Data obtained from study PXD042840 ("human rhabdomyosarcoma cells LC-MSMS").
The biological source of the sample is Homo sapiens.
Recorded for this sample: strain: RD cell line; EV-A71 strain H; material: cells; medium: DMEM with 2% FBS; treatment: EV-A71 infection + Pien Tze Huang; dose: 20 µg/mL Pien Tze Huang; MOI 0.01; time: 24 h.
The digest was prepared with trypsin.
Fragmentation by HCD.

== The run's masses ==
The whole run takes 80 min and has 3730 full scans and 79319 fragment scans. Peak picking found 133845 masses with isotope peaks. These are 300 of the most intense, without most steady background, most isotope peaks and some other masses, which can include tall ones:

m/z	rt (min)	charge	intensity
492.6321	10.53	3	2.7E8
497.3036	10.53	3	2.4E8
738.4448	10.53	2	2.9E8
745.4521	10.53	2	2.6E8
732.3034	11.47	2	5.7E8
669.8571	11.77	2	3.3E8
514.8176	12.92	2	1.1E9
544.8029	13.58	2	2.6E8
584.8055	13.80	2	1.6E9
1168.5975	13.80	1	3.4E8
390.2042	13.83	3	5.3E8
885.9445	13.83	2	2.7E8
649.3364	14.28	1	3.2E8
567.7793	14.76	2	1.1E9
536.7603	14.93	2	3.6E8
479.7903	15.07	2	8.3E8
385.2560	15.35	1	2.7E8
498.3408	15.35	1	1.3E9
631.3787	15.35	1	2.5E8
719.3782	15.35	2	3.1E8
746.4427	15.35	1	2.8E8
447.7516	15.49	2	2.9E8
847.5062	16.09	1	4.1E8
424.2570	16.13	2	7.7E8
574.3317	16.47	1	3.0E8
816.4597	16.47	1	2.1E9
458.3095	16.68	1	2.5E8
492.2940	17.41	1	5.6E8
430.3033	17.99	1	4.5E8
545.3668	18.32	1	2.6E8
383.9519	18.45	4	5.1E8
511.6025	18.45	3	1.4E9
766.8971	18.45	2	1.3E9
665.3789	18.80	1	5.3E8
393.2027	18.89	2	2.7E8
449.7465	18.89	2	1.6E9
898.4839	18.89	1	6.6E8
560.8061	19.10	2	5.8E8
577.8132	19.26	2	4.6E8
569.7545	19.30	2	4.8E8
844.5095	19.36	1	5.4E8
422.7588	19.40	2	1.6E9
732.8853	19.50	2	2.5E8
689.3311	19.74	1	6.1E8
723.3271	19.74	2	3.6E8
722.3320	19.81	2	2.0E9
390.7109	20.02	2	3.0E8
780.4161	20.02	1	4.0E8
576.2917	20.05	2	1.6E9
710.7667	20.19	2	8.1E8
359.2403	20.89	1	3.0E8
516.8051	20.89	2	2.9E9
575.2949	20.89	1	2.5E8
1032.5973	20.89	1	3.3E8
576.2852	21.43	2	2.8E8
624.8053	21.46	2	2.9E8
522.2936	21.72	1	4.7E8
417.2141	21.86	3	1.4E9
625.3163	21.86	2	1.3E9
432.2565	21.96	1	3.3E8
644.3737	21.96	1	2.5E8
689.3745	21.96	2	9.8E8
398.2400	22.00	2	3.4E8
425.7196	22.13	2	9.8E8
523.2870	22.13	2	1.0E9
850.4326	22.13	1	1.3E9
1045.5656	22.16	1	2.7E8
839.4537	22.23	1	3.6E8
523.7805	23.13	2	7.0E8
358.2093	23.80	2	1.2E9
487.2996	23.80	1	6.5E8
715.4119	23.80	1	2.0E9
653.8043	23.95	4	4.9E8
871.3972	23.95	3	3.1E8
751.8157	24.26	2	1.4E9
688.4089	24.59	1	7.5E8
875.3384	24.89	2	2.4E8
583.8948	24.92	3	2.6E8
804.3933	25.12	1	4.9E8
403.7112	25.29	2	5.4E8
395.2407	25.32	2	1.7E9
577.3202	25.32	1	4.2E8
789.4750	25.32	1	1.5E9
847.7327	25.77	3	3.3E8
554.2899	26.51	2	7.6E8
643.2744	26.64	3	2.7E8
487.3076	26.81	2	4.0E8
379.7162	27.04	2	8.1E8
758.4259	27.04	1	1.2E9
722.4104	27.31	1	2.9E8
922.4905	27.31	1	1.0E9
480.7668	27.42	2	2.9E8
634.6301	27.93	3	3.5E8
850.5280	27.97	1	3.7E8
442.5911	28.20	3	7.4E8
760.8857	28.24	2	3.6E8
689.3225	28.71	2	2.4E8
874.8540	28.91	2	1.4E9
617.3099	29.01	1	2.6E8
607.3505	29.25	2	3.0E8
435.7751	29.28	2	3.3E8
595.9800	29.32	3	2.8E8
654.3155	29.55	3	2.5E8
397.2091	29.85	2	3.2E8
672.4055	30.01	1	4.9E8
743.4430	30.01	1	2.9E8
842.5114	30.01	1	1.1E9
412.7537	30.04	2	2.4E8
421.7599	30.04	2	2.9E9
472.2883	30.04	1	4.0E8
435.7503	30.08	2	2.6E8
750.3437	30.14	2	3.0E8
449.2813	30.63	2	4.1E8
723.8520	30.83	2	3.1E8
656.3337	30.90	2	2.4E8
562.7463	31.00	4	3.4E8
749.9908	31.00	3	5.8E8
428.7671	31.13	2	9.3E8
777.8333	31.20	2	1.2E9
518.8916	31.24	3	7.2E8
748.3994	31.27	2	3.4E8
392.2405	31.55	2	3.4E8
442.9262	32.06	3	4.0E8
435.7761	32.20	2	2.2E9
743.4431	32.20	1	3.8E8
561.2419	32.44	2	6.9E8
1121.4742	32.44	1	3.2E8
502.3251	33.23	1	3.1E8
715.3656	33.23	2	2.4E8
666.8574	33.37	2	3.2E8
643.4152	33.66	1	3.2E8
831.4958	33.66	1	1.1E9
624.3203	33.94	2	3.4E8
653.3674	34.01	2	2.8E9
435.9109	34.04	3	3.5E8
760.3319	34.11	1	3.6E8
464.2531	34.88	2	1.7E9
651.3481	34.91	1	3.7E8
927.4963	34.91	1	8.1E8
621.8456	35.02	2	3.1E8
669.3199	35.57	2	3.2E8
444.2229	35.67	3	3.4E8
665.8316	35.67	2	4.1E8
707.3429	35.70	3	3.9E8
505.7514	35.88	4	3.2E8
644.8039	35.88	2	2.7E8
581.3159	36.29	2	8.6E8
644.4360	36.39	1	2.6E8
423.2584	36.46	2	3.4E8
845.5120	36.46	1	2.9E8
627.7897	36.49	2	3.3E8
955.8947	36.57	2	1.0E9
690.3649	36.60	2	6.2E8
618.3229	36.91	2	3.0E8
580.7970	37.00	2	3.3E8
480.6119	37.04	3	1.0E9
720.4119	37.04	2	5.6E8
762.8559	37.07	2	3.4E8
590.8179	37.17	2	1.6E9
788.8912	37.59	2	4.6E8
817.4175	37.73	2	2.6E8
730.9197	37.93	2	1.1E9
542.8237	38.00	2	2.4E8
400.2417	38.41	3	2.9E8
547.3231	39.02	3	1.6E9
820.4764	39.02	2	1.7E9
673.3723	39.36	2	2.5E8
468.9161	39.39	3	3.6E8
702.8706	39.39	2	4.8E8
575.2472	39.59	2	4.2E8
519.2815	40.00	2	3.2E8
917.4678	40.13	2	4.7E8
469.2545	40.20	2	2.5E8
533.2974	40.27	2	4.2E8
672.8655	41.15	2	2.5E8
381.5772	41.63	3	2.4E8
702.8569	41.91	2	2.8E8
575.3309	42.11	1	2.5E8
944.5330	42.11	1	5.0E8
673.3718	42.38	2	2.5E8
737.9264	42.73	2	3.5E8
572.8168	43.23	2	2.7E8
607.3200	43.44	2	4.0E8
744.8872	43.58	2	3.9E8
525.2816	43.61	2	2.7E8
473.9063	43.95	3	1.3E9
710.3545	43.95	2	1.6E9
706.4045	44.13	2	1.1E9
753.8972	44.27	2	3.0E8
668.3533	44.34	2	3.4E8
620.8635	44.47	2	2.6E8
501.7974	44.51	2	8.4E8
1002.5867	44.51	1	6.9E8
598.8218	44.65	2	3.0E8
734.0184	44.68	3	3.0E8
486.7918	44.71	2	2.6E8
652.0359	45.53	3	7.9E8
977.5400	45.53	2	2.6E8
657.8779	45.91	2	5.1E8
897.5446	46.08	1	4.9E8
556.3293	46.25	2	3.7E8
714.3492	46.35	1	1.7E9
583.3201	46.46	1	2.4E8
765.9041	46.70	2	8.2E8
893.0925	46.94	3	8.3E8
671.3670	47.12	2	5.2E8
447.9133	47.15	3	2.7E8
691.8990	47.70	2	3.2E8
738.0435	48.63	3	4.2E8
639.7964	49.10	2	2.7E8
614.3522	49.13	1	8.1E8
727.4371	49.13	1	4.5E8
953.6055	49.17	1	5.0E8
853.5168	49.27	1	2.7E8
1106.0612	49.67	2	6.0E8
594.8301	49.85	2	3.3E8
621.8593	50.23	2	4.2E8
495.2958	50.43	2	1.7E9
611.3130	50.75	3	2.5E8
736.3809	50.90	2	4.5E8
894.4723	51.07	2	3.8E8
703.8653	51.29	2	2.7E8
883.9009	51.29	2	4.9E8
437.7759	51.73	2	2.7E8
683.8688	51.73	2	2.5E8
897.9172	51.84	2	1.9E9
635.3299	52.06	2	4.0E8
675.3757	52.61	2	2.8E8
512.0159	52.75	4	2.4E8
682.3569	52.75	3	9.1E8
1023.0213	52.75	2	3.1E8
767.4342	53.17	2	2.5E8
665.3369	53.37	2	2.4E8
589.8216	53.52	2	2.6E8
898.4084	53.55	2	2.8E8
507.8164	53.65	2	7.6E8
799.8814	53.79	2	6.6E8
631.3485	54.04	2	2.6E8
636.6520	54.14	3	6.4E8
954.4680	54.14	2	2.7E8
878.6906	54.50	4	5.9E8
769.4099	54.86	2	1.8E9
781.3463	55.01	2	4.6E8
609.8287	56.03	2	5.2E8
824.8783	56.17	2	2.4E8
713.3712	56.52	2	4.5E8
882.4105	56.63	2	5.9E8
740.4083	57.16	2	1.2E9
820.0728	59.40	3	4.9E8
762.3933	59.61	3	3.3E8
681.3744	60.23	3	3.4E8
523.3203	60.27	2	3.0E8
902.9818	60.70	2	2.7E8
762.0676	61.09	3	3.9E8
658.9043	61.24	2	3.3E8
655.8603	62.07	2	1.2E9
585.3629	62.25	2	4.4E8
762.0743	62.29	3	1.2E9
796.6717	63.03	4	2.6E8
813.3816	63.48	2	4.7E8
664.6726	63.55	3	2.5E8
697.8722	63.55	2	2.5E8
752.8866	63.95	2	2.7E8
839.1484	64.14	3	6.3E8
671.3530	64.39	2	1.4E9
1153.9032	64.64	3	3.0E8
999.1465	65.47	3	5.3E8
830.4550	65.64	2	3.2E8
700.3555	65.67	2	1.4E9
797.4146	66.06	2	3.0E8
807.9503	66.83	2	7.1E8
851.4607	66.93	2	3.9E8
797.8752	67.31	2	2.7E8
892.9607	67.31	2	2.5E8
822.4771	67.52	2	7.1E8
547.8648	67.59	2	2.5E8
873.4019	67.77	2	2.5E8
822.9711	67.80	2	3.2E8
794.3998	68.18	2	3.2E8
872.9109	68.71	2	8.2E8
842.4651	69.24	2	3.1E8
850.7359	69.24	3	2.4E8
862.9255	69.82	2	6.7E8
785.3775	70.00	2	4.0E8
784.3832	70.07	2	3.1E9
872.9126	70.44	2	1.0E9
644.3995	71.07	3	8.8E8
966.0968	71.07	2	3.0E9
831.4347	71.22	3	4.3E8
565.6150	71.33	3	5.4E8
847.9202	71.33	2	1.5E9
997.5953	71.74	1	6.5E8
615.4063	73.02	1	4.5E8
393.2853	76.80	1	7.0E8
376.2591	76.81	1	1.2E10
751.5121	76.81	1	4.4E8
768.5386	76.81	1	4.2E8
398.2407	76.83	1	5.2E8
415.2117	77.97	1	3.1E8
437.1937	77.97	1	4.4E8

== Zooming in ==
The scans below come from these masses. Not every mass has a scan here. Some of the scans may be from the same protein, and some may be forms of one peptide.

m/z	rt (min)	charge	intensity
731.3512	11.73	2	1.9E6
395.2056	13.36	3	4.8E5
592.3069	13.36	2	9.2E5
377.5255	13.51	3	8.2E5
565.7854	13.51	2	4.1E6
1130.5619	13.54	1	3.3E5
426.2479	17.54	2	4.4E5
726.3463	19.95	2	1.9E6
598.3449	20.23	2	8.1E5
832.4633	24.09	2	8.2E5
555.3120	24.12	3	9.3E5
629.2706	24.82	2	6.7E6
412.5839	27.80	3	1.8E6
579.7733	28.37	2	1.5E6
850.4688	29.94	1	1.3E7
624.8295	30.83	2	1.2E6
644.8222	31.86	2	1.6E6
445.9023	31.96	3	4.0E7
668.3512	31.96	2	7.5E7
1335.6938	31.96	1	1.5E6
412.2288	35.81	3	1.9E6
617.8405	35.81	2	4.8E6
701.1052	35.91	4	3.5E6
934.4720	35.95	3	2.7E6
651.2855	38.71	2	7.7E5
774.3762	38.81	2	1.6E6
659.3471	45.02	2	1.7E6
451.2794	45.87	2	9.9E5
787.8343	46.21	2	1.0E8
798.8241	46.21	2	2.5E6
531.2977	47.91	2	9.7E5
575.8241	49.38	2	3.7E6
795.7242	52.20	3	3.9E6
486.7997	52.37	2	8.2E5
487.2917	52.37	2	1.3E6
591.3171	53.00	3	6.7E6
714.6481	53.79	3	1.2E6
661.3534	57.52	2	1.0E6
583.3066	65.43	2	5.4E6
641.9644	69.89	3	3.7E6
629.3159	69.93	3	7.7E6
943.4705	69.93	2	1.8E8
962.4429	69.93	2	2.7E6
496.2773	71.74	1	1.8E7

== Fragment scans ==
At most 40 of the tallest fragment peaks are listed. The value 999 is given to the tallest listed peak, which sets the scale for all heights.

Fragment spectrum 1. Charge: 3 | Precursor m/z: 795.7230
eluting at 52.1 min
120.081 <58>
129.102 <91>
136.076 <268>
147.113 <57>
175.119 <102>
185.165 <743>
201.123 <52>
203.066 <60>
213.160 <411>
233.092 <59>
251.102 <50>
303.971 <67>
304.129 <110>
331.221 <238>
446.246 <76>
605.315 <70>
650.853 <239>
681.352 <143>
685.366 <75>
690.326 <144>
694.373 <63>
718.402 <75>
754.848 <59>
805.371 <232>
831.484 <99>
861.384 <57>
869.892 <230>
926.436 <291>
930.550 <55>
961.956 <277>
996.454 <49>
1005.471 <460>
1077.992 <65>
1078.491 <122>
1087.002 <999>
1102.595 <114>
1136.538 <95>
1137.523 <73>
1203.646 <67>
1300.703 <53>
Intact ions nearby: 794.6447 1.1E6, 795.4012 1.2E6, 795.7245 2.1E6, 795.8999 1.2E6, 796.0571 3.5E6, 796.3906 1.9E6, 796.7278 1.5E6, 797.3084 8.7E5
Annotation: 136.076 immonium Y, 175.119 y1, 926.436 y7, 996.454 y8-NH3
Matches:
#1 N[+0.9840]GSLQSLSVGSSPVGSEISMQYR with an M+1 precursor (confidence 0.40)
#2 NGSLQ[+0.9840]SLSVGSSPVGSEISMQYR with an M+1 precursor (confidence 0.05)
Protein: Protein AF-10 (MLLT10, P55197), if the peptide is right

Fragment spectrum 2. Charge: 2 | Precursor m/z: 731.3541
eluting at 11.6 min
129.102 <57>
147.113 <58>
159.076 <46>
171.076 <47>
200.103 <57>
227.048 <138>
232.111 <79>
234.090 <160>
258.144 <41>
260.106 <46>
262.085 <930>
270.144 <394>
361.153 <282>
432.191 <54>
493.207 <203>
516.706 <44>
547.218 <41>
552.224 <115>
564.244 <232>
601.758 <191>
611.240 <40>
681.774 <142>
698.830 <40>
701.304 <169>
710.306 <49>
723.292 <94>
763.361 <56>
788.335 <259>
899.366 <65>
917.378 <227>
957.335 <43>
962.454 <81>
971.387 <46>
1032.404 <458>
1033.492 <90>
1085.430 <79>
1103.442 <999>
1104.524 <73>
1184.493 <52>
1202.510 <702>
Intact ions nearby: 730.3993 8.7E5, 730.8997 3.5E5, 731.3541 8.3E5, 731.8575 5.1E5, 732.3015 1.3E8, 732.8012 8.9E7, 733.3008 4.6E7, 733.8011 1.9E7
Annotation: 129.102 y1-H2O, 147.113 y1, 159.076 b2, 258.144 y3-NH3, 763.361 y8, 962.454 y10, 1033.492 y11, 1104.524 y12
Matches:
#1 SAAQAAAQTN[+0.9840]SNAAGK (confidence 0.45)
#2 SAAQAAAQTNSN[+0.9840]AAGK (confidence 0.35)
The peaks do not settle the modification site.
Protein: SERPINE1 mRNA-binding protein 1 (SERBP1, Q8NC51), if the peptide is right

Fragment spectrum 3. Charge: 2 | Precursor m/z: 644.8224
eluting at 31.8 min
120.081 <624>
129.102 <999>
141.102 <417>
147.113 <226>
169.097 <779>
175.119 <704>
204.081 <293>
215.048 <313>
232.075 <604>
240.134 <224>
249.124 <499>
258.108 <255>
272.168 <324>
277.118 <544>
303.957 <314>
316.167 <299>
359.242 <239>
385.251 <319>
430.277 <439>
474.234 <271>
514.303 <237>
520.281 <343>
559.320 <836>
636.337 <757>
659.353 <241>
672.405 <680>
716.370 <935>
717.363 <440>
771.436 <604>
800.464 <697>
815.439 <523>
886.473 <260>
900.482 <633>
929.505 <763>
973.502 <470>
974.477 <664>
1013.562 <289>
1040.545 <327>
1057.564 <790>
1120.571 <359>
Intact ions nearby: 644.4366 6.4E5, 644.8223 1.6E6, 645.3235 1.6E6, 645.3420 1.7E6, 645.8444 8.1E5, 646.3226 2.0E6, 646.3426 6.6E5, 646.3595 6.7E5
Annotation: 175.119 y1, 204.081 a2, 232.075 b2, 359.242 y3, 430.277 y4, 520.281 y9-H2O++, 559.320 y5, 672.405 y6, 800.464 y7, 929.505 y8, 1040.545 y9-NH3, 1057.564 y9
Matches:
#1 AC[+57.0215]QEQIEAALR (confidence 0.99)
Protein: G1/S-specific cyclin-D3 (CCND3, P30281)
Another precursor seems to contribute: EFLEKEELPR, 2+, precursor 645.34. Ions: 277.118 b2, 514.303 y4, 771.436 y6, 900.482 y7, 1013.562 y8

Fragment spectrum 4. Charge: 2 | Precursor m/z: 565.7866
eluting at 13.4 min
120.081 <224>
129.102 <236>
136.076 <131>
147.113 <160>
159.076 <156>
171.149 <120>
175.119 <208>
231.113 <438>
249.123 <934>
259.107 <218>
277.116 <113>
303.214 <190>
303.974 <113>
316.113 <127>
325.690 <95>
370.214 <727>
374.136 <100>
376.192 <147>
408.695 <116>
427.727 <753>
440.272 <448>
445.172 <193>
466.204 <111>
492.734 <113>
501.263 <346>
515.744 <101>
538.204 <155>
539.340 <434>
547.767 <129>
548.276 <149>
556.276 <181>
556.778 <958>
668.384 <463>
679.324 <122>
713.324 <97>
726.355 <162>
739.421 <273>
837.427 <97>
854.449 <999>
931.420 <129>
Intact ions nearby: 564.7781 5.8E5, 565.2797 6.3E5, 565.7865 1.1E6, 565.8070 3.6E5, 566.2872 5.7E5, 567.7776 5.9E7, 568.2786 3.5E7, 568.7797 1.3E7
Annotation: 120.081 immonium F, 129.102 y1-H2O, 147.113 y1, 249.123 a2, 259.107 b2-H2O, 277.116 b2, 303.214 y2, 316.113 internal N[+0.9840]AE, 325.690 y5-H2O++, 370.214 y6++, 374.136 b3-H2O, 427.727 y7++, 440.272 y3, 445.172 b4-H2O, 492.734 b8++, 501.263 y8++, 539.340 y4, 556.778 precursor-H2O++, 668.384 y5, 739.421 y6, 837.427 y7-NH3, 854.449 y7
Matches:
#1 EFN[+0.9840]AEVHRK (confidence 0.99)
Protein: Large ribosomal subunit protein uL18 (RPL5, P46777)

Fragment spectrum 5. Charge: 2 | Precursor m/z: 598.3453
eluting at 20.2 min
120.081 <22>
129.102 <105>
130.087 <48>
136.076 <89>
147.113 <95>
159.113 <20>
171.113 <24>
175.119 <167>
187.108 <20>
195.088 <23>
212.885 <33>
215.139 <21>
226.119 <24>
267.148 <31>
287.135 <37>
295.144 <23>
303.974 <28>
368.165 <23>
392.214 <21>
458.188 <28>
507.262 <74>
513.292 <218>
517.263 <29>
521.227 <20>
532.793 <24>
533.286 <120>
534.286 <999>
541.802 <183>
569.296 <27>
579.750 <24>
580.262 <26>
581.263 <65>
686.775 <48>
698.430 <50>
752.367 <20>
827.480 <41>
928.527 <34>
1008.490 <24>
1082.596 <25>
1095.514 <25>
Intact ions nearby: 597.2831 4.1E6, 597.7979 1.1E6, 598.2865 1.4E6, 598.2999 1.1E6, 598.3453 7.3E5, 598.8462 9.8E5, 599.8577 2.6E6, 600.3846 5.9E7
Annotation: 129.102 y1-H2O, 130.087 y1-NH3, 147.113 y1, 171.113 b2, 513.292 y9++, 532.793 y10-H2O++, 533.286 y10-NH3++, 541.802 y10++, 698.430 y6, 827.480 y7, 928.527 y8, 1082.596 y10
Matches:
#1 LGPTEGRPQLK (confidence 0.99)
Protein: Small ribosomal subunit protein uS12m (MRPS12, O15235)

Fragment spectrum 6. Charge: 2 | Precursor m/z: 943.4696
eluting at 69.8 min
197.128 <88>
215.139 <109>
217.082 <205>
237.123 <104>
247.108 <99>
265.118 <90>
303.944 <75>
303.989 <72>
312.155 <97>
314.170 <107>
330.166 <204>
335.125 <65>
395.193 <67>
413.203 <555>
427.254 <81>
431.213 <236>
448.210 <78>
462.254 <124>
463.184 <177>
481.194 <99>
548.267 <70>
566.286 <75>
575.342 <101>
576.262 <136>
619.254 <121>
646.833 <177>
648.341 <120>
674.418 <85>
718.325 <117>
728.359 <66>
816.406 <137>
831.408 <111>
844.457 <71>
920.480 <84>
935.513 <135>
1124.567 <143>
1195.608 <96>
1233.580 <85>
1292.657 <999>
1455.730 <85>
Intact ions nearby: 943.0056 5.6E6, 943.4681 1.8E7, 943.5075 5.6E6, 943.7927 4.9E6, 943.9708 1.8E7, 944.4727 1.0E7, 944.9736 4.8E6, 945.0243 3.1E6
Annotation: 197.128 internal IT-H2O, 215.139 internal IT, 217.082 b2, 237.123 internal TY-CO, 247.108 internal TY-H2O, 265.118 internal TY, 312.155 b3-H2O, 330.166 b3, 413.203 b4-H2O, 431.213 b4, 462.254 y4, 575.342 y5, 576.262 b5-H2O, 619.254 internal PAGFMD, 646.833 y12++, 674.418 y6, 728.359 y13++, 920.480 y8, 1124.567 y10, 1195.608 y11, 1292.657 y12, 1455.730 y13
Matches:
#1 TDITYPAGFMDVISIDK (confidence 0.99)
Protein: Small ribosomal subunit protein eS4, X isoform (RPS4X, P62701)

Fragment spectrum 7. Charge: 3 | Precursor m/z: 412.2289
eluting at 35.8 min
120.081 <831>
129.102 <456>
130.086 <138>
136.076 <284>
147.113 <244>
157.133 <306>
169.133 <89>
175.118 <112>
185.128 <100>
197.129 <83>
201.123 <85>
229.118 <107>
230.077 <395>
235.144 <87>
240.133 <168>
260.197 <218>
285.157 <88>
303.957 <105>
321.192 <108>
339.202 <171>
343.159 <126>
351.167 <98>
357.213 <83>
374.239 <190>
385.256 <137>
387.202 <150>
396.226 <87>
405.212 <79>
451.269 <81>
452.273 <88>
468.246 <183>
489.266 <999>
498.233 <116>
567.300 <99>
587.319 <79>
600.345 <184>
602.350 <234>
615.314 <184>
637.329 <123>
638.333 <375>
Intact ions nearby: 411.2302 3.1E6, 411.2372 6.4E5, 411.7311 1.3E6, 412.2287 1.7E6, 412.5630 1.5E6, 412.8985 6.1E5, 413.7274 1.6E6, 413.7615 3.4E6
Annotation: 120.081 immonium F, 129.102 y1-H2O, 130.086 y1-NH3, 147.113 y1, 201.123 internal DI-CO, 229.118 internal DI, 230.077 internal ND, 260.197 y2, 339.202 b3-H2O, 343.159 internal LND, 357.213 b3, 468.246 b4-H2O, 489.266 y4, 602.350 y5, 615.314 b5-H2O
Matches:
#1 KDIEFLNDIK (confidence 0.98)
Protein: tRNA pseudouridine synthase Pus10 (PUS10, Q3MIT2)

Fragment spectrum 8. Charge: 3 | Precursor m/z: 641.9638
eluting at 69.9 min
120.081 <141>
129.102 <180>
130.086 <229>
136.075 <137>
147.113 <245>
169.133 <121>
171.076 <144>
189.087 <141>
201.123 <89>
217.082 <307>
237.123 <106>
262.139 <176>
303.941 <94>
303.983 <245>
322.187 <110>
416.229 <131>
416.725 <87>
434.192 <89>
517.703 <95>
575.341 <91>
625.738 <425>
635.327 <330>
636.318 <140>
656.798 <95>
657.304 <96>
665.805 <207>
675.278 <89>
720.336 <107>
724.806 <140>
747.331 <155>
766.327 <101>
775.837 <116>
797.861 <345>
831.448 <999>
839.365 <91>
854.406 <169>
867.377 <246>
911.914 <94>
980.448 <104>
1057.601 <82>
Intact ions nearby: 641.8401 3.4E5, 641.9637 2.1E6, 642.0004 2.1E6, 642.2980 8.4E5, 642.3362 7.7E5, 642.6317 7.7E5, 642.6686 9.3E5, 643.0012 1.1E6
Against scan 6, this peptide measures about 37.94 Da heavier. Recurring here: that scan's b2 and y5. Moved by the same mass, divided by the ion's charge: that scan's y12++ to 665.805, y13++ to 747.331.
Annotation: 120.081 immonium F, 129.102 y1-H2O, 130.086 y1-NH3, 136.075 immonium Y, 147.113 y1, 189.087 a2, 217.082 b2, 262.139 y2, 575.341 y5, 656.798 y12-H2O++, 657.304 y12-H2O++ isotope, 665.805 y12++, 747.331 y13++, 797.861 y14++, 854.406 y15++, 911.914 y16++
Matches:
#1 TDITYPAGFMDVISIDK + a calcium ion in place of two protons (+37.947 Da) (site open) (confidence 0.90)
Protein: Small ribosomal subunit protein eS4, X isoform (RPS4X, P62701)

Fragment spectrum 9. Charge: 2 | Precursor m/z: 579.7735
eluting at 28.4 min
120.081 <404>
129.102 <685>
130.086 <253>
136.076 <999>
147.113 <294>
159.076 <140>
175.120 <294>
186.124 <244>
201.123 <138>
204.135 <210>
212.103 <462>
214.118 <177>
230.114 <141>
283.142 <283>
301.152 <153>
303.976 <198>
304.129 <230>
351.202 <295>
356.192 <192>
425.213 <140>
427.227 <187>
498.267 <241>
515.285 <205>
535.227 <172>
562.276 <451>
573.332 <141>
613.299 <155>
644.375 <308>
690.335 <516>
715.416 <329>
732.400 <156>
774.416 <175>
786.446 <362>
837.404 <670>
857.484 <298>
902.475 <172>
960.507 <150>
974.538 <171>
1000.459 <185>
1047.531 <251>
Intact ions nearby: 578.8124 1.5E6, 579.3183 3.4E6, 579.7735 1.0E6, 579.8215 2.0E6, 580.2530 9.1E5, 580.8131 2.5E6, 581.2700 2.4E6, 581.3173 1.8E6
Annotation: 120.081 immonium F, 136.076 immonium Y, 159.076 b2, 175.120 y1, 304.129 b3-H2O, 562.276 y4, 690.335 y5, 837.404 y6, 1000.459 y7
Matches:
#1 ASYFQC[+57.0215]VQR (confidence 0.99)
Protein: G1/S-specific cyclin-D3 (CCND3, P30281)

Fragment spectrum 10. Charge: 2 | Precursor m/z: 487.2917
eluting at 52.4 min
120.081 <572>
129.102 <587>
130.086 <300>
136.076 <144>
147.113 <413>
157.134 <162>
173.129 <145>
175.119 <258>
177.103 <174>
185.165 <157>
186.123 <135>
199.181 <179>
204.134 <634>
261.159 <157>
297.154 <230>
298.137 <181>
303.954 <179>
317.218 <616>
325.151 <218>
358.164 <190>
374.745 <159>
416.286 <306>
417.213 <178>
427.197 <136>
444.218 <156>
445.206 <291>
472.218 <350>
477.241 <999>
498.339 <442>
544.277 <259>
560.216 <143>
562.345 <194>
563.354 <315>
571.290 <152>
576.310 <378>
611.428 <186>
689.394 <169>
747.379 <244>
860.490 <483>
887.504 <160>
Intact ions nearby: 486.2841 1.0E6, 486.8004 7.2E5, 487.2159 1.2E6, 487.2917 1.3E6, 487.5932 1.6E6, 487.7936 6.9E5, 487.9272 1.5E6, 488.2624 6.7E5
Annotation: 120.081 immonium F, 129.102 y1-H2O, 130.086 y1-NH3, 147.113 y1, 173.129 a2, 186.123 y2-H2O, 204.134 y2, 298.137 b3, 317.218 y3, 416.286 y4, 445.206 internal SN[-17.0265]IF, 563.354 y5, 860.490 y8
Matches:
#1 LSN[-17.0265]IFVIGK (confidence 0.65)
Protein: Small ribosomal subunit protein eS4, X isoform (RPS4X, P62701), if the peptide is right

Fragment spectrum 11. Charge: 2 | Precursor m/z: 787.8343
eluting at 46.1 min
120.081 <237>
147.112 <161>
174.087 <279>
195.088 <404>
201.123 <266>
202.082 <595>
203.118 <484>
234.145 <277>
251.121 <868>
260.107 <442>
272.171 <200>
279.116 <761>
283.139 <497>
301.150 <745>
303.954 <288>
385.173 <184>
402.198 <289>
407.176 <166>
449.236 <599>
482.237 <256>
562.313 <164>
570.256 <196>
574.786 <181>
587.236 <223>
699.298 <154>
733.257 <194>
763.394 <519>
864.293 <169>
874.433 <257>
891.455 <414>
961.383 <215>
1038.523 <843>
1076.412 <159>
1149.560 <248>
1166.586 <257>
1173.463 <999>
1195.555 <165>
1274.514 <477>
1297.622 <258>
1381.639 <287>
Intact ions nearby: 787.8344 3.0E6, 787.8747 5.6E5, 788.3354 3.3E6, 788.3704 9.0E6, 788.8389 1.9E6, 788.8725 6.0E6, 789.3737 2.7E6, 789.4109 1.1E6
Annotation: 147.112 y1, 174.087 a2, 202.082 b2, 283.139 b3-H2O, 301.150 b3, 385.173 b4-NH3, 402.198 b4, 570.256 y4, 587.236 y9++, 699.298 y5, 733.257 internal PDMMEE, 961.383 y7, 1076.412 y8, 1173.463 y9, 1274.514 y10
Matches:
#1 NSVTPDMMEEMYK (confidence 0.99)
Protein: Large ribosomal subunit protein uL18 (RPL5, P46777)

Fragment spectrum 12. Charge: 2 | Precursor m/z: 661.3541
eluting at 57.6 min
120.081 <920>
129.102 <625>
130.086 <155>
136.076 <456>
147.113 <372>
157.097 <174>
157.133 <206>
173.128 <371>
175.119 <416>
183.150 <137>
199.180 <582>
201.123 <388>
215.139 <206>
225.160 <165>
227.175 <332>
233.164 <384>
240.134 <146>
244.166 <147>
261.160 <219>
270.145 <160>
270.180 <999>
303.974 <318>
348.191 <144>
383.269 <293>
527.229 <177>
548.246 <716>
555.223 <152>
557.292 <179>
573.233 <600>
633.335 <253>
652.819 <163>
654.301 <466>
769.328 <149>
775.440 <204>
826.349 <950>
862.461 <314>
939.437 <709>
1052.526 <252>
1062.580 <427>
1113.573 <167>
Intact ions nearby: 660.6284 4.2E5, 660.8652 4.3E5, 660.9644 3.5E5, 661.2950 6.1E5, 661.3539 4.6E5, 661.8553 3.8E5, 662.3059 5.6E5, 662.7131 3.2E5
Annotation: 129.102 a2, 136.076 immonium Y, 157.097 b2, 175.119 y1, 270.180 b3, 383.269 b4, 654.301 y5, 769.328 y6, 826.349 y7, 939.437 y8, 1052.526 y9
Matches:
#1 GVLLLGDAYNMR (confidence 0.99)
Protein: Squalene monooxygenase (SQLE, Q14534)

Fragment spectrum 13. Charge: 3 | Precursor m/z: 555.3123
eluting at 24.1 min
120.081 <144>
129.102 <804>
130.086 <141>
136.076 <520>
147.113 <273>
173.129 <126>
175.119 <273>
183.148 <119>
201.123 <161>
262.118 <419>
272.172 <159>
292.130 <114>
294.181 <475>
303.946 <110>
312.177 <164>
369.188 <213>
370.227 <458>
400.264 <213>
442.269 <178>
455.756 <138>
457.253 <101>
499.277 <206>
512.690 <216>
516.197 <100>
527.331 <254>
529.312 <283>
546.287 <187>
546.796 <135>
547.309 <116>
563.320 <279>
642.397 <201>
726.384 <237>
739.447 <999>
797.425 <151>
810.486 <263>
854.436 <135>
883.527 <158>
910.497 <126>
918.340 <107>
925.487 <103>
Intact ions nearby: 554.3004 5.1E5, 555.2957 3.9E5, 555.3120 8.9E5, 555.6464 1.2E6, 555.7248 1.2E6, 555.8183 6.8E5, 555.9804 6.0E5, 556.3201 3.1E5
Annotation: 136.076 immonium Y, 173.129 internal TV-CO, 175.119 y1, 201.123 internal TV, 272.172 y2, 292.130 internal YQ, 370.227 y6++, 400.264 y3, 529.312 y4, 546.287 b5-NH3, 563.320 b5, 642.397 y5, 726.384 b6, 739.447 y6, 810.486 y7, 854.436 b7, 925.487 b8
Matches:
#1 KATVYYQAPLEKPR (confidence 0.99)
Protein: ATPase family AAA domain-containing protein 2 (ATAD2, Q6PL18)

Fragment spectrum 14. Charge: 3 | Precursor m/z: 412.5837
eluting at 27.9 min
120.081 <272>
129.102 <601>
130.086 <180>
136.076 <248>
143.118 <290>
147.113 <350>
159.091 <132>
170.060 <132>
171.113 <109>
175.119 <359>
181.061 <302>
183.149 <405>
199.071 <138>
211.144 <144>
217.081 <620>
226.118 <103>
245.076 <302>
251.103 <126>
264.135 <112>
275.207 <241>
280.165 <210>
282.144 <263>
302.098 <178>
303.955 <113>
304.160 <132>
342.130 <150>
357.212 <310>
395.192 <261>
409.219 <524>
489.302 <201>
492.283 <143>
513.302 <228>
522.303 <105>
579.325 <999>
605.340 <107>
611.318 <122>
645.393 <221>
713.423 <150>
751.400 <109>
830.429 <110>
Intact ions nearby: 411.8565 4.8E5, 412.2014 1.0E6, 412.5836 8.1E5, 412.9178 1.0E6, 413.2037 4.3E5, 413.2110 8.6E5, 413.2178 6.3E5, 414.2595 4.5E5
Annotation: 129.102 y1-H2O, 130.086 y1-NH3, 147.113 y1, 183.149 a2, 211.144 b2, 264.135 internal PPS-H2O, 275.207 y2, 282.144 internal PPS, 489.302 y4, 492.283 b5, 513.302 y10++, 645.393 y6
Matches:
#1 PLPPSVGVVDKK (confidence 0.99)
Protein: SERPINE1 mRNA-binding protein 1 (SERBP1, Q8NC51)

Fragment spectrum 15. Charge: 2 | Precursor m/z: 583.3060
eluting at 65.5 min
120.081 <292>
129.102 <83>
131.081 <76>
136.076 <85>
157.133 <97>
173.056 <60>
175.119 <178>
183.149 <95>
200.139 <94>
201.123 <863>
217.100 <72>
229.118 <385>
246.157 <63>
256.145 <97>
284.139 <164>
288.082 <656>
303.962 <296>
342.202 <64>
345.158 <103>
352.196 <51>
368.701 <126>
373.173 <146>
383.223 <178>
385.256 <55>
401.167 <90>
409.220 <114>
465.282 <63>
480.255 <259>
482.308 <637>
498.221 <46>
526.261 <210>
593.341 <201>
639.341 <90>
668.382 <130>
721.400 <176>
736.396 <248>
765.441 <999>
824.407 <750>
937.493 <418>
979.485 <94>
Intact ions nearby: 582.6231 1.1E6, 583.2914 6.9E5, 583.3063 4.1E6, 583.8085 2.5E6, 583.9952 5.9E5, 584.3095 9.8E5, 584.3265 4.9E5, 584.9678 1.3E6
Annotation: 136.076 immonium Y, 175.119 y1, 201.123 a2, 229.118 b2, 246.157 y2, 342.202 b3, 345.158 internal ICQ, 409.220 y3, 480.255 y4, 593.341 y5, 721.400 y6, 824.407 y7, 937.493 y8
Matches:
#1 DIICQIAYAR (confidence 0.99)
Protein: Large ribosomal subunit protein uL18 (RPL5, P46777)

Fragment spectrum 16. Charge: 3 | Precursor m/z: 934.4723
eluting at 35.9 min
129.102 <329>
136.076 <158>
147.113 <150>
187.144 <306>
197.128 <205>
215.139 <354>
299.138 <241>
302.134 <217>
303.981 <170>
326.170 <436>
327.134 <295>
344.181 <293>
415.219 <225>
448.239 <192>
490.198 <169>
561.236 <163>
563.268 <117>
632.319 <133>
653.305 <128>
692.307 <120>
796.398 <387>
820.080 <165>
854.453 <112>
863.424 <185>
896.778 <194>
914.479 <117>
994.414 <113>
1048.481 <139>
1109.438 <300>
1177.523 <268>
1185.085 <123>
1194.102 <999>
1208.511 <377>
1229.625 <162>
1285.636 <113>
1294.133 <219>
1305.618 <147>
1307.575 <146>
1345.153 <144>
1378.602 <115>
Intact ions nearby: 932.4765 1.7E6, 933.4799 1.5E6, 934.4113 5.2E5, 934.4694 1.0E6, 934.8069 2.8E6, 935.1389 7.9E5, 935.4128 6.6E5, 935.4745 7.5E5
Annotation: 129.102 y1-H2O, 147.113 y1, 187.144 a2, 197.128 b2-H2O, 215.139 b2, 302.134 internal TEA, 326.170 b3-H2O, 344.181 b3, 415.219 b4, 448.239 y4, 563.268 y5, 653.305 y11++, 692.307 y6, 820.080 y22+++, 896.778 y24+++, 1048.481 y9, 1177.523 y10, 1185.085 y21-H2O++, 1194.102 y21++, 1229.625 y22++, 1294.133 y23++, 1305.618 y11
Matches:
#1 ITEAPASEKEIVEVKEENIEDATEK (confidence 0.90)
Protein: High mobility group nucleosome-binding domain-containing protein 5 (HMGN5, P82970)

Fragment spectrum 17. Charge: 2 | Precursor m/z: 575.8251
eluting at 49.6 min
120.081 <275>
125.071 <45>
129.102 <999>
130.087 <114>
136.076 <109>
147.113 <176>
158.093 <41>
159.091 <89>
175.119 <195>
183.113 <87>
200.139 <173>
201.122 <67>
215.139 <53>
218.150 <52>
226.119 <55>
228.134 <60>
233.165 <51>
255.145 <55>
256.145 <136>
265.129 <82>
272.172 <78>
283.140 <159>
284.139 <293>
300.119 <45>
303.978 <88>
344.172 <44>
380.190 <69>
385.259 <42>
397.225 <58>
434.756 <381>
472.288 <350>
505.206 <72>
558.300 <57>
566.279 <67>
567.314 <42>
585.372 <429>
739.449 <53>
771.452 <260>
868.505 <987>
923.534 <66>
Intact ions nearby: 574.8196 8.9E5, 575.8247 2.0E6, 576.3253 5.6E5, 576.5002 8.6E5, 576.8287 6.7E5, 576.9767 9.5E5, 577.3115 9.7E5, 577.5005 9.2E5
Annotation: 158.093 y1-NH3, 159.091 immonium W, 175.119 y1, 183.113 internal IS-H2O, 201.122 internal IS, 226.119 internal N[-17.0265]K, 255.145 a3, 256.145 internal PW-CO, 265.129 b3-H2O, 272.172 y2, 283.140 b3, 284.139 internal PW, 380.190 b4, 385.259 y3, 397.225 internal PWI, 434.756 y7++, 472.288 y4, 567.314 precursor-NH3++, 585.372 y5, 771.452 y6, 868.505 y7
Matches:
#1 GN[-17.0265]KPWISLPR (confidence 0.70)
Protein: Small ribosomal subunit protein eS4, X isoform (RPS4X, P62701) (or a close relative), if the peptide is right

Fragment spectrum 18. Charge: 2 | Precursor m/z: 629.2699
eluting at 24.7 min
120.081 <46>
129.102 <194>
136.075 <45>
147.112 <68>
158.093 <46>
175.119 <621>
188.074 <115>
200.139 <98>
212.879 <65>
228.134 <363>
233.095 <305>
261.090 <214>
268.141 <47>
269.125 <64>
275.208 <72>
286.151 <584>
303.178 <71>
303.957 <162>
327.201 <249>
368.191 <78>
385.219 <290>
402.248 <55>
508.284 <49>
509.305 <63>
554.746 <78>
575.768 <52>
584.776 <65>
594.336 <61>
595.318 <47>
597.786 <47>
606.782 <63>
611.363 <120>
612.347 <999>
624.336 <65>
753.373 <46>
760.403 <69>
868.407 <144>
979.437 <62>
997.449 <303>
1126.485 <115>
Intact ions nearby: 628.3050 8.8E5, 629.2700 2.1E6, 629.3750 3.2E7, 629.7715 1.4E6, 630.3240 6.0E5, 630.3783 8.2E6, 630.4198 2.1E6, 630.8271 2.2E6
Annotation: 129.102 y1-H2O, 136.075 immonium Y, 147.112 y1, 233.095 a2, 261.090 b2, 275.208 y2, 368.191 y6-H2O++, 509.305 y4, 554.746 y9-H2O++, 624.336 y5, 753.373 y6, 868.407 y7, 979.437 y8-H2O, 997.449 y8, 1126.485 y9
Matches:
#1 MEEDEDAYKK (confidence 0.99)
Protein: Large ribosomal subunit protein uL18 (RPL5, P46777)

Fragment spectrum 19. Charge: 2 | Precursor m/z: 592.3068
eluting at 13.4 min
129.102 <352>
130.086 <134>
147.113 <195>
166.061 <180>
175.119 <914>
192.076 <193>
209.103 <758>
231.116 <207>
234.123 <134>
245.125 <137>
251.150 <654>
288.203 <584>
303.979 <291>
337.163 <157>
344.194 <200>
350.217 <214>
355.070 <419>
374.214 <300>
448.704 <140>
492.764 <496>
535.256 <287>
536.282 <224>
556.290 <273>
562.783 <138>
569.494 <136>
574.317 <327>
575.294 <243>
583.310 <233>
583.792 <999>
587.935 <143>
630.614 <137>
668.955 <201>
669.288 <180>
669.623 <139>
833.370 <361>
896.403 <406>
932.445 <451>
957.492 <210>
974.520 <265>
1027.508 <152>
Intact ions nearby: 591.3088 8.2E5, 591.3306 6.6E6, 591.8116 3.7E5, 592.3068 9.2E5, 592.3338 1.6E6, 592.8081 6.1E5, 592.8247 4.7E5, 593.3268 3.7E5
Annotation: 175.119 y1, 288.203 y2, 448.704 b7++, 583.792 precursor-NH3++, 896.403 b7
Matches:
#1 RLAHC[+57.0215]EELR (confidence 0.90)
Protein: Eukaryotic translation initiation factor 5B (EIF5B, O60841)

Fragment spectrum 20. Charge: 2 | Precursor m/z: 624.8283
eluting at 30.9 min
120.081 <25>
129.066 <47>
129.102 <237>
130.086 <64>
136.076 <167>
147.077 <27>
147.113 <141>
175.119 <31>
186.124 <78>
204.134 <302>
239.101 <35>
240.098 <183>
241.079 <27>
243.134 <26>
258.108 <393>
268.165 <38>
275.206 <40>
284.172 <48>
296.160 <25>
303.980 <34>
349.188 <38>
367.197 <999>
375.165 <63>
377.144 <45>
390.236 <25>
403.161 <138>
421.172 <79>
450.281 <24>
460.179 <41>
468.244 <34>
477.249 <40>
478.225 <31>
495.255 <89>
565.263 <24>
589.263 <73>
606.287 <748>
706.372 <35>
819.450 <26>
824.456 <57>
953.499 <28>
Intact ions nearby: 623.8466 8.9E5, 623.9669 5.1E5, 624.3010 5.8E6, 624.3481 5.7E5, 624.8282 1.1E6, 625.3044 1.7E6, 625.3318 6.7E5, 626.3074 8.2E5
Annotation: none
Matches: unassigned

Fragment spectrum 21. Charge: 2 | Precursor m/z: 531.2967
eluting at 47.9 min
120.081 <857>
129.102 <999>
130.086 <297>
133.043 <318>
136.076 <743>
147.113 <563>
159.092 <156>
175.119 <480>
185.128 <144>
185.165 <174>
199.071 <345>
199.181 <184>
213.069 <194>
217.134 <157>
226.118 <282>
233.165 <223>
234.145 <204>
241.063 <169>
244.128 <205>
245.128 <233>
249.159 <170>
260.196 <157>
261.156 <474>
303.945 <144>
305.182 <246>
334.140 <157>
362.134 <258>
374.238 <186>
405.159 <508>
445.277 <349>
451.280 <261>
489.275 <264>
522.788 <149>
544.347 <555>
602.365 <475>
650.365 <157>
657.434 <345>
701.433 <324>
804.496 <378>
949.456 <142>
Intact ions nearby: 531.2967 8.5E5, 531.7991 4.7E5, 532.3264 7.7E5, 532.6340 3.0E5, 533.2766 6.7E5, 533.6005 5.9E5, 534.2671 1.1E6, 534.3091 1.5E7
Annotation: 120.081 immonium F, 129.102 y1-H2O, 130.086 y1-NH3, 133.043 a1, 147.113 y1, 185.128 internal AL, 217.134 internal PF-CO, 244.128 y2-NH3, 245.128 internal PF, 261.156 y2, 374.238 y3, 405.159 b3, 445.277 y4, 451.280 y8++, 522.788 precursor-NH3++, 544.347 y5, 657.434 y6, 804.496 y7
Matches:
#1 C[+57.0215]PFIVALNK (confidence 0.99)
Protein: Eukaryotic translation initiation factor 5B (EIF5B, O60841)

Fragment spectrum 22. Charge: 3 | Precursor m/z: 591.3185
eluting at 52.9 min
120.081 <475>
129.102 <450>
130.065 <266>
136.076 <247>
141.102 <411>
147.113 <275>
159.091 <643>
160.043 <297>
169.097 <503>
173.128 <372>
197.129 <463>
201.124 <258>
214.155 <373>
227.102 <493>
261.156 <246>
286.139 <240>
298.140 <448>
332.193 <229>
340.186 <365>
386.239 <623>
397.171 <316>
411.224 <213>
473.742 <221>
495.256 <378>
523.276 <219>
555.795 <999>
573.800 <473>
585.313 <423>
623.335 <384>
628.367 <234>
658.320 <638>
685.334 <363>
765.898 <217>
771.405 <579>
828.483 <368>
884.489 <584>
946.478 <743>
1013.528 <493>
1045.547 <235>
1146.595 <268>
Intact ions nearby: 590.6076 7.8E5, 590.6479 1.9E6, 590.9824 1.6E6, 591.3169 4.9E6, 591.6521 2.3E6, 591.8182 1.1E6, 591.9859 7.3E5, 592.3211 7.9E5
Annotation: 129.102 y1-H2O, 147.113 y1, 214.155 a2, 286.139 internal IGD, 397.171 b4-NH3, 473.742 y8++, 523.276 y9++, 573.800 y10++, 585.313 precursor-H2O+++, 623.335 y11++, 765.898 y14++, 946.478 y8, 1045.547 y9, 1146.595 y10
Matches:
#1 QIGDIVTVGEC[+57.0215]RPLSK (confidence 0.90)
Protein: Small ribosomal subunit protein uS17 (RPS11, P62280)

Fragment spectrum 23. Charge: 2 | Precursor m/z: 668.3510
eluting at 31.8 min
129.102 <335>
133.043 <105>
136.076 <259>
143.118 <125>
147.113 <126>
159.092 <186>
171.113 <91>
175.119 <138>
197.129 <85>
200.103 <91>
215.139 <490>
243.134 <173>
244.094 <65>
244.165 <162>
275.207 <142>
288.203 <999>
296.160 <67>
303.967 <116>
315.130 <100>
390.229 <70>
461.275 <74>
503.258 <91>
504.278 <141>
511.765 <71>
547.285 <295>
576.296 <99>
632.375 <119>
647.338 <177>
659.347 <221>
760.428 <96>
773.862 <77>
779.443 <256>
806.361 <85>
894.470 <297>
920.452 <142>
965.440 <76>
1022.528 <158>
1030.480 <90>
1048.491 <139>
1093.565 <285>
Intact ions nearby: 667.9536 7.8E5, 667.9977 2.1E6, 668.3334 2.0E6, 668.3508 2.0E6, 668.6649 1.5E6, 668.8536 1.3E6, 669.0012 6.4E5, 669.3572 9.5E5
Annotation: 175.119 y1, 200.103 internal AQ, 215.139 a2, 243.134 b2, 244.094 internal QD, 288.203 y2, 296.160 b3-H2O, 315.130 internal AQD, 503.258 y8-NH3++, 504.278 y4, 511.765 y8++, 547.285 y9++, 632.375 y5, 659.347 precursor-H2O++, 779.443 y6, 894.470 y7, 1022.528 y8, 1030.480 b9-H2O, 1048.491 b9, 1093.565 y9
Matches:
#1 EIAQDFKTDLR (confidence 0.99)
Protein: Histone H3.1 (H3C1, P68431) (or a close relative)

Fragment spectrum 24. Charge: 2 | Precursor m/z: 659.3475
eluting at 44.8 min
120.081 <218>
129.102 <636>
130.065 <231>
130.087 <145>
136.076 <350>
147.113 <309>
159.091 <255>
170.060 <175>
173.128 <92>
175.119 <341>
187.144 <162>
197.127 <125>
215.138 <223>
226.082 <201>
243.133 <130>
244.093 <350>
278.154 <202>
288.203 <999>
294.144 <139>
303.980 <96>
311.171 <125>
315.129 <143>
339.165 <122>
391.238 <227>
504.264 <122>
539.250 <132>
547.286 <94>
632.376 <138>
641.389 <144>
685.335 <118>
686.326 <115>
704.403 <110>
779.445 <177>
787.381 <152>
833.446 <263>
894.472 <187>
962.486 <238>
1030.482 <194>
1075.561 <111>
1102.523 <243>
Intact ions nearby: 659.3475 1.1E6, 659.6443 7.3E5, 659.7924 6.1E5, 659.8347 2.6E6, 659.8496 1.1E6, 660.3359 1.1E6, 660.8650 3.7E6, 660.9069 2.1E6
Compared with scan 23, this peptide measures about 18.01 Da lighter. Recurring here: scan 23's y1, y2, y5, y6, y7 and y9++. Shifted by that mass: that scan's b9 to 1030.482.
Annotation: 120.081 immonium F, 175.119 y1, 197.127 a2, 278.154 b3-H2O, 288.203 y2, 315.129 internal AQD, 539.250 b5, 547.286 y9++, 632.376 y5, 686.326 b6, 779.445 y6, 894.472 y7, 1030.482 b9, 1075.561 y9-H2O
Matches:
#1 E[-18.0106]IAQDFKTDLR (confidence 0.85)
Protein: Histone H3.1 (H3C1, P68431) (or a close relative)

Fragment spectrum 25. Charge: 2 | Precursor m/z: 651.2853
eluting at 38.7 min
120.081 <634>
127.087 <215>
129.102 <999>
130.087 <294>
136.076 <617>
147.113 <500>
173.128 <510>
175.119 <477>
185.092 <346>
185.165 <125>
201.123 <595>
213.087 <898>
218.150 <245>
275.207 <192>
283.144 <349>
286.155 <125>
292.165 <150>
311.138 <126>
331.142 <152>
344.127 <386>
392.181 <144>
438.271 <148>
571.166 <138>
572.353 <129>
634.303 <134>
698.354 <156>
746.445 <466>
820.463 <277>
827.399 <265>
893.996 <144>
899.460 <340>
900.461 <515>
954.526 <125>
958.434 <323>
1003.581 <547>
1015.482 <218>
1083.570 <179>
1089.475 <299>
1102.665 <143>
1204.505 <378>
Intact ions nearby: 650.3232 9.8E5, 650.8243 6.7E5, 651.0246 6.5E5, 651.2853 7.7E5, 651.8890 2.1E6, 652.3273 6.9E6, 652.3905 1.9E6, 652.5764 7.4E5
Annotation: 129.102 y1-H2O, 130.087 y1-NH3, 136.076 immonium Y, 147.113 y1, 185.092 a2, 213.087 b2, 275.207 y2, 344.127 b3, 438.271 y3, 698.354 y5, 827.399 y6, 958.434 y7, 1089.475 y8, 1204.505 y9
Matches:
#1 PDMMEEMYKK (confidence 0.99)
Protein: Large ribosomal subunit protein uL18 (RPL5, P46777)

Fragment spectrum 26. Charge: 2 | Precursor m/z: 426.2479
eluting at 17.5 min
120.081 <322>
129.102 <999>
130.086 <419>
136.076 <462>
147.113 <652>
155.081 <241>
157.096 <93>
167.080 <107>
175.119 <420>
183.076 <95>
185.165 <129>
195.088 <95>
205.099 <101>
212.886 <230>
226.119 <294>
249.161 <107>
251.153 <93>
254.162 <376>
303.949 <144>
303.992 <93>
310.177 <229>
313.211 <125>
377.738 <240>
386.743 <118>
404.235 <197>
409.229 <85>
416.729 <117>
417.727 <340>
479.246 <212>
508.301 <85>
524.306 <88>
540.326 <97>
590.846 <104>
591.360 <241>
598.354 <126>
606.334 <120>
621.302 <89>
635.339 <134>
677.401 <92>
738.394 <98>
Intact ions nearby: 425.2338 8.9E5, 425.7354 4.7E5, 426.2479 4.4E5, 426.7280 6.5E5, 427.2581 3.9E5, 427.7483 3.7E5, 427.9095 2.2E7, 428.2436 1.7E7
Annotation: 175.119 y1, 254.162 y2-H2O, 409.229 y3, 417.727 precursor-NH3++
Matches:
#1 KGEKHPR (confidence 0.35)
#2 PAASPRPR (confidence 0.05)
Another sequence also explains some of the peaks.
Protein: Protocadherin-20 (PCDH20, Q8N6Y1), if the peptide is right

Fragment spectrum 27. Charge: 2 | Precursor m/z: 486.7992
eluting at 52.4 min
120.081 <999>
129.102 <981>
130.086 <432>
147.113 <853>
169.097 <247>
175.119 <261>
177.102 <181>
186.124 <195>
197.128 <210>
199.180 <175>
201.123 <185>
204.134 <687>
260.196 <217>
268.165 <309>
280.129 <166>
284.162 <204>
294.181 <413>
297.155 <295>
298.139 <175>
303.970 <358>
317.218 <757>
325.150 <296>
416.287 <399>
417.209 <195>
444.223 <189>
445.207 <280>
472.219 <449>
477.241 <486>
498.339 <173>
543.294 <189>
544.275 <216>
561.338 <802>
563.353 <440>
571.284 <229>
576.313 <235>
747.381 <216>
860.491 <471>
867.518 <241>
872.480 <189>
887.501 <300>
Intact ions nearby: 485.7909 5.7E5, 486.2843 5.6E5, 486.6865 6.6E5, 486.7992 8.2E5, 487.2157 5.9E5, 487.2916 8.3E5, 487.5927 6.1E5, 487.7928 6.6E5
Annotation: 120.081 immonium F, 129.102 y1-H2O, 130.086 y1-NH3, 147.113 y1, 186.124 y2-H2O, 204.134 y2, 280.129 b3-NH3, 297.155 b3, 317.218 y3, 416.287 y4, 444.223 internal S[-18.0106]NIF, 563.353 y5
Matches:
#1 LS[-18.0106]NIFVIGK (confidence 0.45)
Protein: Small ribosomal subunit protein eS4, X isoform (RPS4X, P62701), if the peptide is right

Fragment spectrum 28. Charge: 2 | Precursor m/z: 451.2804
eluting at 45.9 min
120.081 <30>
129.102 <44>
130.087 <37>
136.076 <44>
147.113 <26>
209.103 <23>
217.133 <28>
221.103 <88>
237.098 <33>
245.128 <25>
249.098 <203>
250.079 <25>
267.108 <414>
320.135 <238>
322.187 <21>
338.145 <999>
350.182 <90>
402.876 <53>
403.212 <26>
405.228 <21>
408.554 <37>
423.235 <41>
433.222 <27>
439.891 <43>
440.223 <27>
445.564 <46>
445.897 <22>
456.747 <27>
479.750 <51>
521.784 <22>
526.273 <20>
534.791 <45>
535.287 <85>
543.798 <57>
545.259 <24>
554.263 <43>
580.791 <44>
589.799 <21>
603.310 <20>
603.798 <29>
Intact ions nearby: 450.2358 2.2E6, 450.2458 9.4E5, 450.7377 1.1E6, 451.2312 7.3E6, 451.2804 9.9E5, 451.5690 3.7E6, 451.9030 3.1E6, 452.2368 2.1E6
Annotation: none
Matches: no reliable match

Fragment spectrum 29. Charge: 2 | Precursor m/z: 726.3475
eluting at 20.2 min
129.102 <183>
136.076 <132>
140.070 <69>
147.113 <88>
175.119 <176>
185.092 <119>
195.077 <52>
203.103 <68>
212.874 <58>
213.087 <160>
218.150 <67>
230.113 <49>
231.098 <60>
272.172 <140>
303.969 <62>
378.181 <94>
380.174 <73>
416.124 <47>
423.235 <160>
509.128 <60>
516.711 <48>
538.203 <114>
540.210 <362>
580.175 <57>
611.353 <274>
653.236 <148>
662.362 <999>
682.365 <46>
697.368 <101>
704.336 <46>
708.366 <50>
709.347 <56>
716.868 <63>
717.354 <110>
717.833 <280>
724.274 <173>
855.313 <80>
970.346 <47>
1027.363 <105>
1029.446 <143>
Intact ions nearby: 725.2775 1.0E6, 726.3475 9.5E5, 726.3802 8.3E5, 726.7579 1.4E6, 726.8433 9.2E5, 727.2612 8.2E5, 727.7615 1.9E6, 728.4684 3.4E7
Annotation: 175.119 y1, 423.235 y3, 717.833 precursor-NH3++, 1029.446 b8
Matches:
#1 RLEEQEEDTFR (confidence 0.60)
Protein: ATPase family AAA domain-containing protein 2 (ATAD2, Q6PL18), if the peptide is right

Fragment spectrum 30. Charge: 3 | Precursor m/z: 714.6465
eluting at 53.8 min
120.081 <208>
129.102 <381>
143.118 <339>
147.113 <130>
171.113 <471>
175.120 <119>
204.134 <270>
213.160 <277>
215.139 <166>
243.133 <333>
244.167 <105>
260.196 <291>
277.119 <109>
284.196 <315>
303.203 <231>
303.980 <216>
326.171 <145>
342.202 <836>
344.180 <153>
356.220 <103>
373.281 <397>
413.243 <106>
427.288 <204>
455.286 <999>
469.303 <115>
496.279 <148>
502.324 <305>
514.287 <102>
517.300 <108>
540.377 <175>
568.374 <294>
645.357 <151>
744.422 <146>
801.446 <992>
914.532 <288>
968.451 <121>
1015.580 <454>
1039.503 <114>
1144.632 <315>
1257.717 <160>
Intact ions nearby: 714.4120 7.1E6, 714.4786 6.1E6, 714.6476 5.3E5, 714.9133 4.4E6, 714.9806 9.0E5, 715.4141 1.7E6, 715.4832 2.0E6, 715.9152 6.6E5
Annotation: none
Matches: not identified

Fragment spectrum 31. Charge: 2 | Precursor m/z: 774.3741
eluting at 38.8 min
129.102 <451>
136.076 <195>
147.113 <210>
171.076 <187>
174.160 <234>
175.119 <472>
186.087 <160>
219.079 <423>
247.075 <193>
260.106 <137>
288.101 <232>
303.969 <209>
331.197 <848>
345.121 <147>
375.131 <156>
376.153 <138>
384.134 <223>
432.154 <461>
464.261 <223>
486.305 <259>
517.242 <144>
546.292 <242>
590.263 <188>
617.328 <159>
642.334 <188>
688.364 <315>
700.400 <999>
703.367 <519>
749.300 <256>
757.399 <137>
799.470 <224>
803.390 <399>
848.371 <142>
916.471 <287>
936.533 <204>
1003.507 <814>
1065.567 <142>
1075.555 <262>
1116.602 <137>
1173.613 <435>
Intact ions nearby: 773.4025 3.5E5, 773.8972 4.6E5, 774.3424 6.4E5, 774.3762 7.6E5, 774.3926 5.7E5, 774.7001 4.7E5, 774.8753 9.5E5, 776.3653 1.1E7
Annotation: 129.102 y1-H2O, 147.113 y1, 186.087 internal QG, 219.079 a2, 247.075 b2, 260.106 internal MQ, 331.197 y3, 375.131 b3, 432.154 b4, 546.292 y5, 617.328 y6, 642.334 y13-H2O++, 688.364 y7, 803.390 y8, 916.471 y9, 1003.507 y10, 1116.602 y11, 1173.613 y12
Matches:
#1 DMQGLSLDAASQPSK (confidence 0.99)
Protein: Multivesicular body subunit 12A (MVB12A, Q96EY5)

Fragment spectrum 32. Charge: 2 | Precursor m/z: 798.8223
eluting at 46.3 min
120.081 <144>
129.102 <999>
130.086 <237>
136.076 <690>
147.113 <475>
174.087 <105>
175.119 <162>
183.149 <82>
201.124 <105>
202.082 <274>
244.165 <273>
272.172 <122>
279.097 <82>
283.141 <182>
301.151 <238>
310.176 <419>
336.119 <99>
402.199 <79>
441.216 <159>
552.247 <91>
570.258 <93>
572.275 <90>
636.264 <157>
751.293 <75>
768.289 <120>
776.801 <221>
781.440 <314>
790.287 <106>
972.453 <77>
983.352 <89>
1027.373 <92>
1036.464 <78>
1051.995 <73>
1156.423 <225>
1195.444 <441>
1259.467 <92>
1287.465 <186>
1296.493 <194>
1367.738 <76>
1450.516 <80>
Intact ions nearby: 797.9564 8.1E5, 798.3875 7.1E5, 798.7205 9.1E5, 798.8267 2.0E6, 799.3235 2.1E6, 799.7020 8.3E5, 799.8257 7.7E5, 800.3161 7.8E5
Against scan 11, this peptide measures about 21.98 Da heavier. Shared peaks include scan 11's b2, b3, b4, y1 and y4. Moved by the same mass: scan 11's y9 to 1195.444, y10 to 1296.493.
Annotation: 129.102 y1-H2O, 130.086 y1-NH3, 136.076 immonium Y, 147.113 y1, 174.087 a2, 201.124 internal VT, 202.082 b2, 283.141 b3-H2O, 301.151 b3, 310.176 y2, 336.119 internal TPD[+21.9819], 402.199 b4, 441.216 y3, 552.247 y4-H2O, 570.258 y4, 636.264 b6, 1156.423 b10, 1195.444 y9, 1259.467 a11, 1287.465 b11, 1296.493 y10
Matches:
#1 NSVTPDMMEEMYK and a sodium ion in place of a proton (+21.982 Da), position not fixed by the fragments (confidence 0.90)
Protein: Large ribosomal subunit protein uL18 (RPL5, P46777)

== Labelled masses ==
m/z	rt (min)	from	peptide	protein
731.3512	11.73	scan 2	SAAQAAAQTN[+0.9840]SNAAGK (only a guess)	SERBP1, if the peptide is right
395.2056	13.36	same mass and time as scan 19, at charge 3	RLAHC[+57.0215]EELR	EIF5B
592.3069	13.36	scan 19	RLAHC[+57.0215]EELR	EIF5B
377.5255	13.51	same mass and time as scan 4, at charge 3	EFN[+0.9840]AEVHRK	RPL5
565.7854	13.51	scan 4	EFN[+0.9840]AEVHRK	RPL5
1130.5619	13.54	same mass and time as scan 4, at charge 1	EFN[+0.9840]AEVHRK	RPL5
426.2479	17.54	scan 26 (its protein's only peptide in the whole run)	KGEKHPR (only a guess)	PCDH20, if the peptide is right (rests on one peptide)
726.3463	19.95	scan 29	RLEEQEEDTFR (uncertain)	ATAD2, if the peptide is right
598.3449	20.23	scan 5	LGPTEGRPQLK	MRPS12
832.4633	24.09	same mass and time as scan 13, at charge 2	KATVYYQAPLEKPR	ATAD2
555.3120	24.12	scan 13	KATVYYQAPLEKPR	ATAD2
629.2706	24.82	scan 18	MEEDEDAYKK	RPL5
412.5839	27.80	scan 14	PLPPSVGVVDKK	SERBP1
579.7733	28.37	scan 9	ASYFQC[+57.0215]VQR	CCND3
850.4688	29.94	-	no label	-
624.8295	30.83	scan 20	no label	-
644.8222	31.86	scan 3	AC[+57.0215]QEQIEAALR	CCND3
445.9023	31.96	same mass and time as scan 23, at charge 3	EIAQDFKTDLR	H3C1 (or a close relative)
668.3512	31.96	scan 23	EIAQDFKTDLR	H3C1 (or a close relative)
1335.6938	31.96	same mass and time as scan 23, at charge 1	EIAQDFKTDLR	H3C1 (or a close relative)
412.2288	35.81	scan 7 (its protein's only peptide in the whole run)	KDIEFLNDIK	PUS10 (rests on one peptide)
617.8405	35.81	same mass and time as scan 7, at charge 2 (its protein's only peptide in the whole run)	KDIEFLNDIK	PUS10 (rests on one peptide)
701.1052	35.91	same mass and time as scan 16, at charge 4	ITEAPASEKEIVEVKEENIEDATEK	HMGN5
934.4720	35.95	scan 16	ITEAPASEKEIVEVKEENIEDATEK	HMGN5
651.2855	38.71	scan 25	PDMMEEMYKK	RPL5
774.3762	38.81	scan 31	DMQGLSLDAASQPSK	MVB12A
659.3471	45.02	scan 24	E[-18.0106]IAQDFKTDLR	H3C1 (or a close relative)
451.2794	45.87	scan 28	no label	-
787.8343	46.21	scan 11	NSVTPDMMEEMYK	RPL5
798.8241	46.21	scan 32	NSVTPDMMEEMYK with a sodium ion in place of a proton (+21.982 Da); the site is not settled	RPL5
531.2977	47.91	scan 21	C[+57.0215]PFIVALNK	EIF5B
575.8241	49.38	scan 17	GN[-17.0265]KPWISLPR (uncertain)	RPS4X (or a close relative), if the peptide is right
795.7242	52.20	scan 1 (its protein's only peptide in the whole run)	N[+0.9840]GSLQSLSVGSSPVGSEISMQYR with an M+1 precursor (only a guess)	MLLT10, if the peptide is right (rests on one peptide)
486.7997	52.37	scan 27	LS[-18.0106]NIFVIGK (only a guess)	RPS4X, if the peptide is right
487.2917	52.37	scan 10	LSN[-17.0265]IFVIGK (uncertain)	RPS4X, if the peptide is right
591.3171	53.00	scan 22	QIGDIVTVGEC[+57.0215]RPLSK	RPS11
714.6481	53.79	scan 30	no label	-
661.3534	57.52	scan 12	GVLLLGDAYNMR	SQLE
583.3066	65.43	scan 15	DIICQIAYAR	RPL5
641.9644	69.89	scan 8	TDITYPAGFMDVISIDK, carrying a calcium ion in place of two protons (+37.947 Da) at an undetermined site	RPS4X
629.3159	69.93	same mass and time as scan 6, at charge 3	TDITYPAGFMDVISIDK	RPS4X
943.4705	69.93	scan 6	TDITYPAGFMDVISIDK	RPS4X
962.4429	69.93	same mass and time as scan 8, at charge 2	TDITYPAGFMDVISIDK plus a calcium ion in place of two protons (+37.947 Da), site not determined	RPS4X
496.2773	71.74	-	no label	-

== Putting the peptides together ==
- Scans 3 and 9: 2 peptides of G1/S-specific cyclin-D3 (CCND3, P30281). These scans cover residues 42-50 and 242-252 of its 292 residues.
- Scans 4, 11, 15, 18, 25 and 32: 5 peptides of Large ribosomal subunit protein uL18 (RPL5, P46777). These scans cover residues 59-68, 189-197, 212-221 and 229-242 of its 297 residues.
- Scans 19 and 21: 2 peptides of Eukaryotic translation initiation factor 5B (EIF5B, O60841). These scans cover residues 749-757 and 849-857 of its 1220 residues.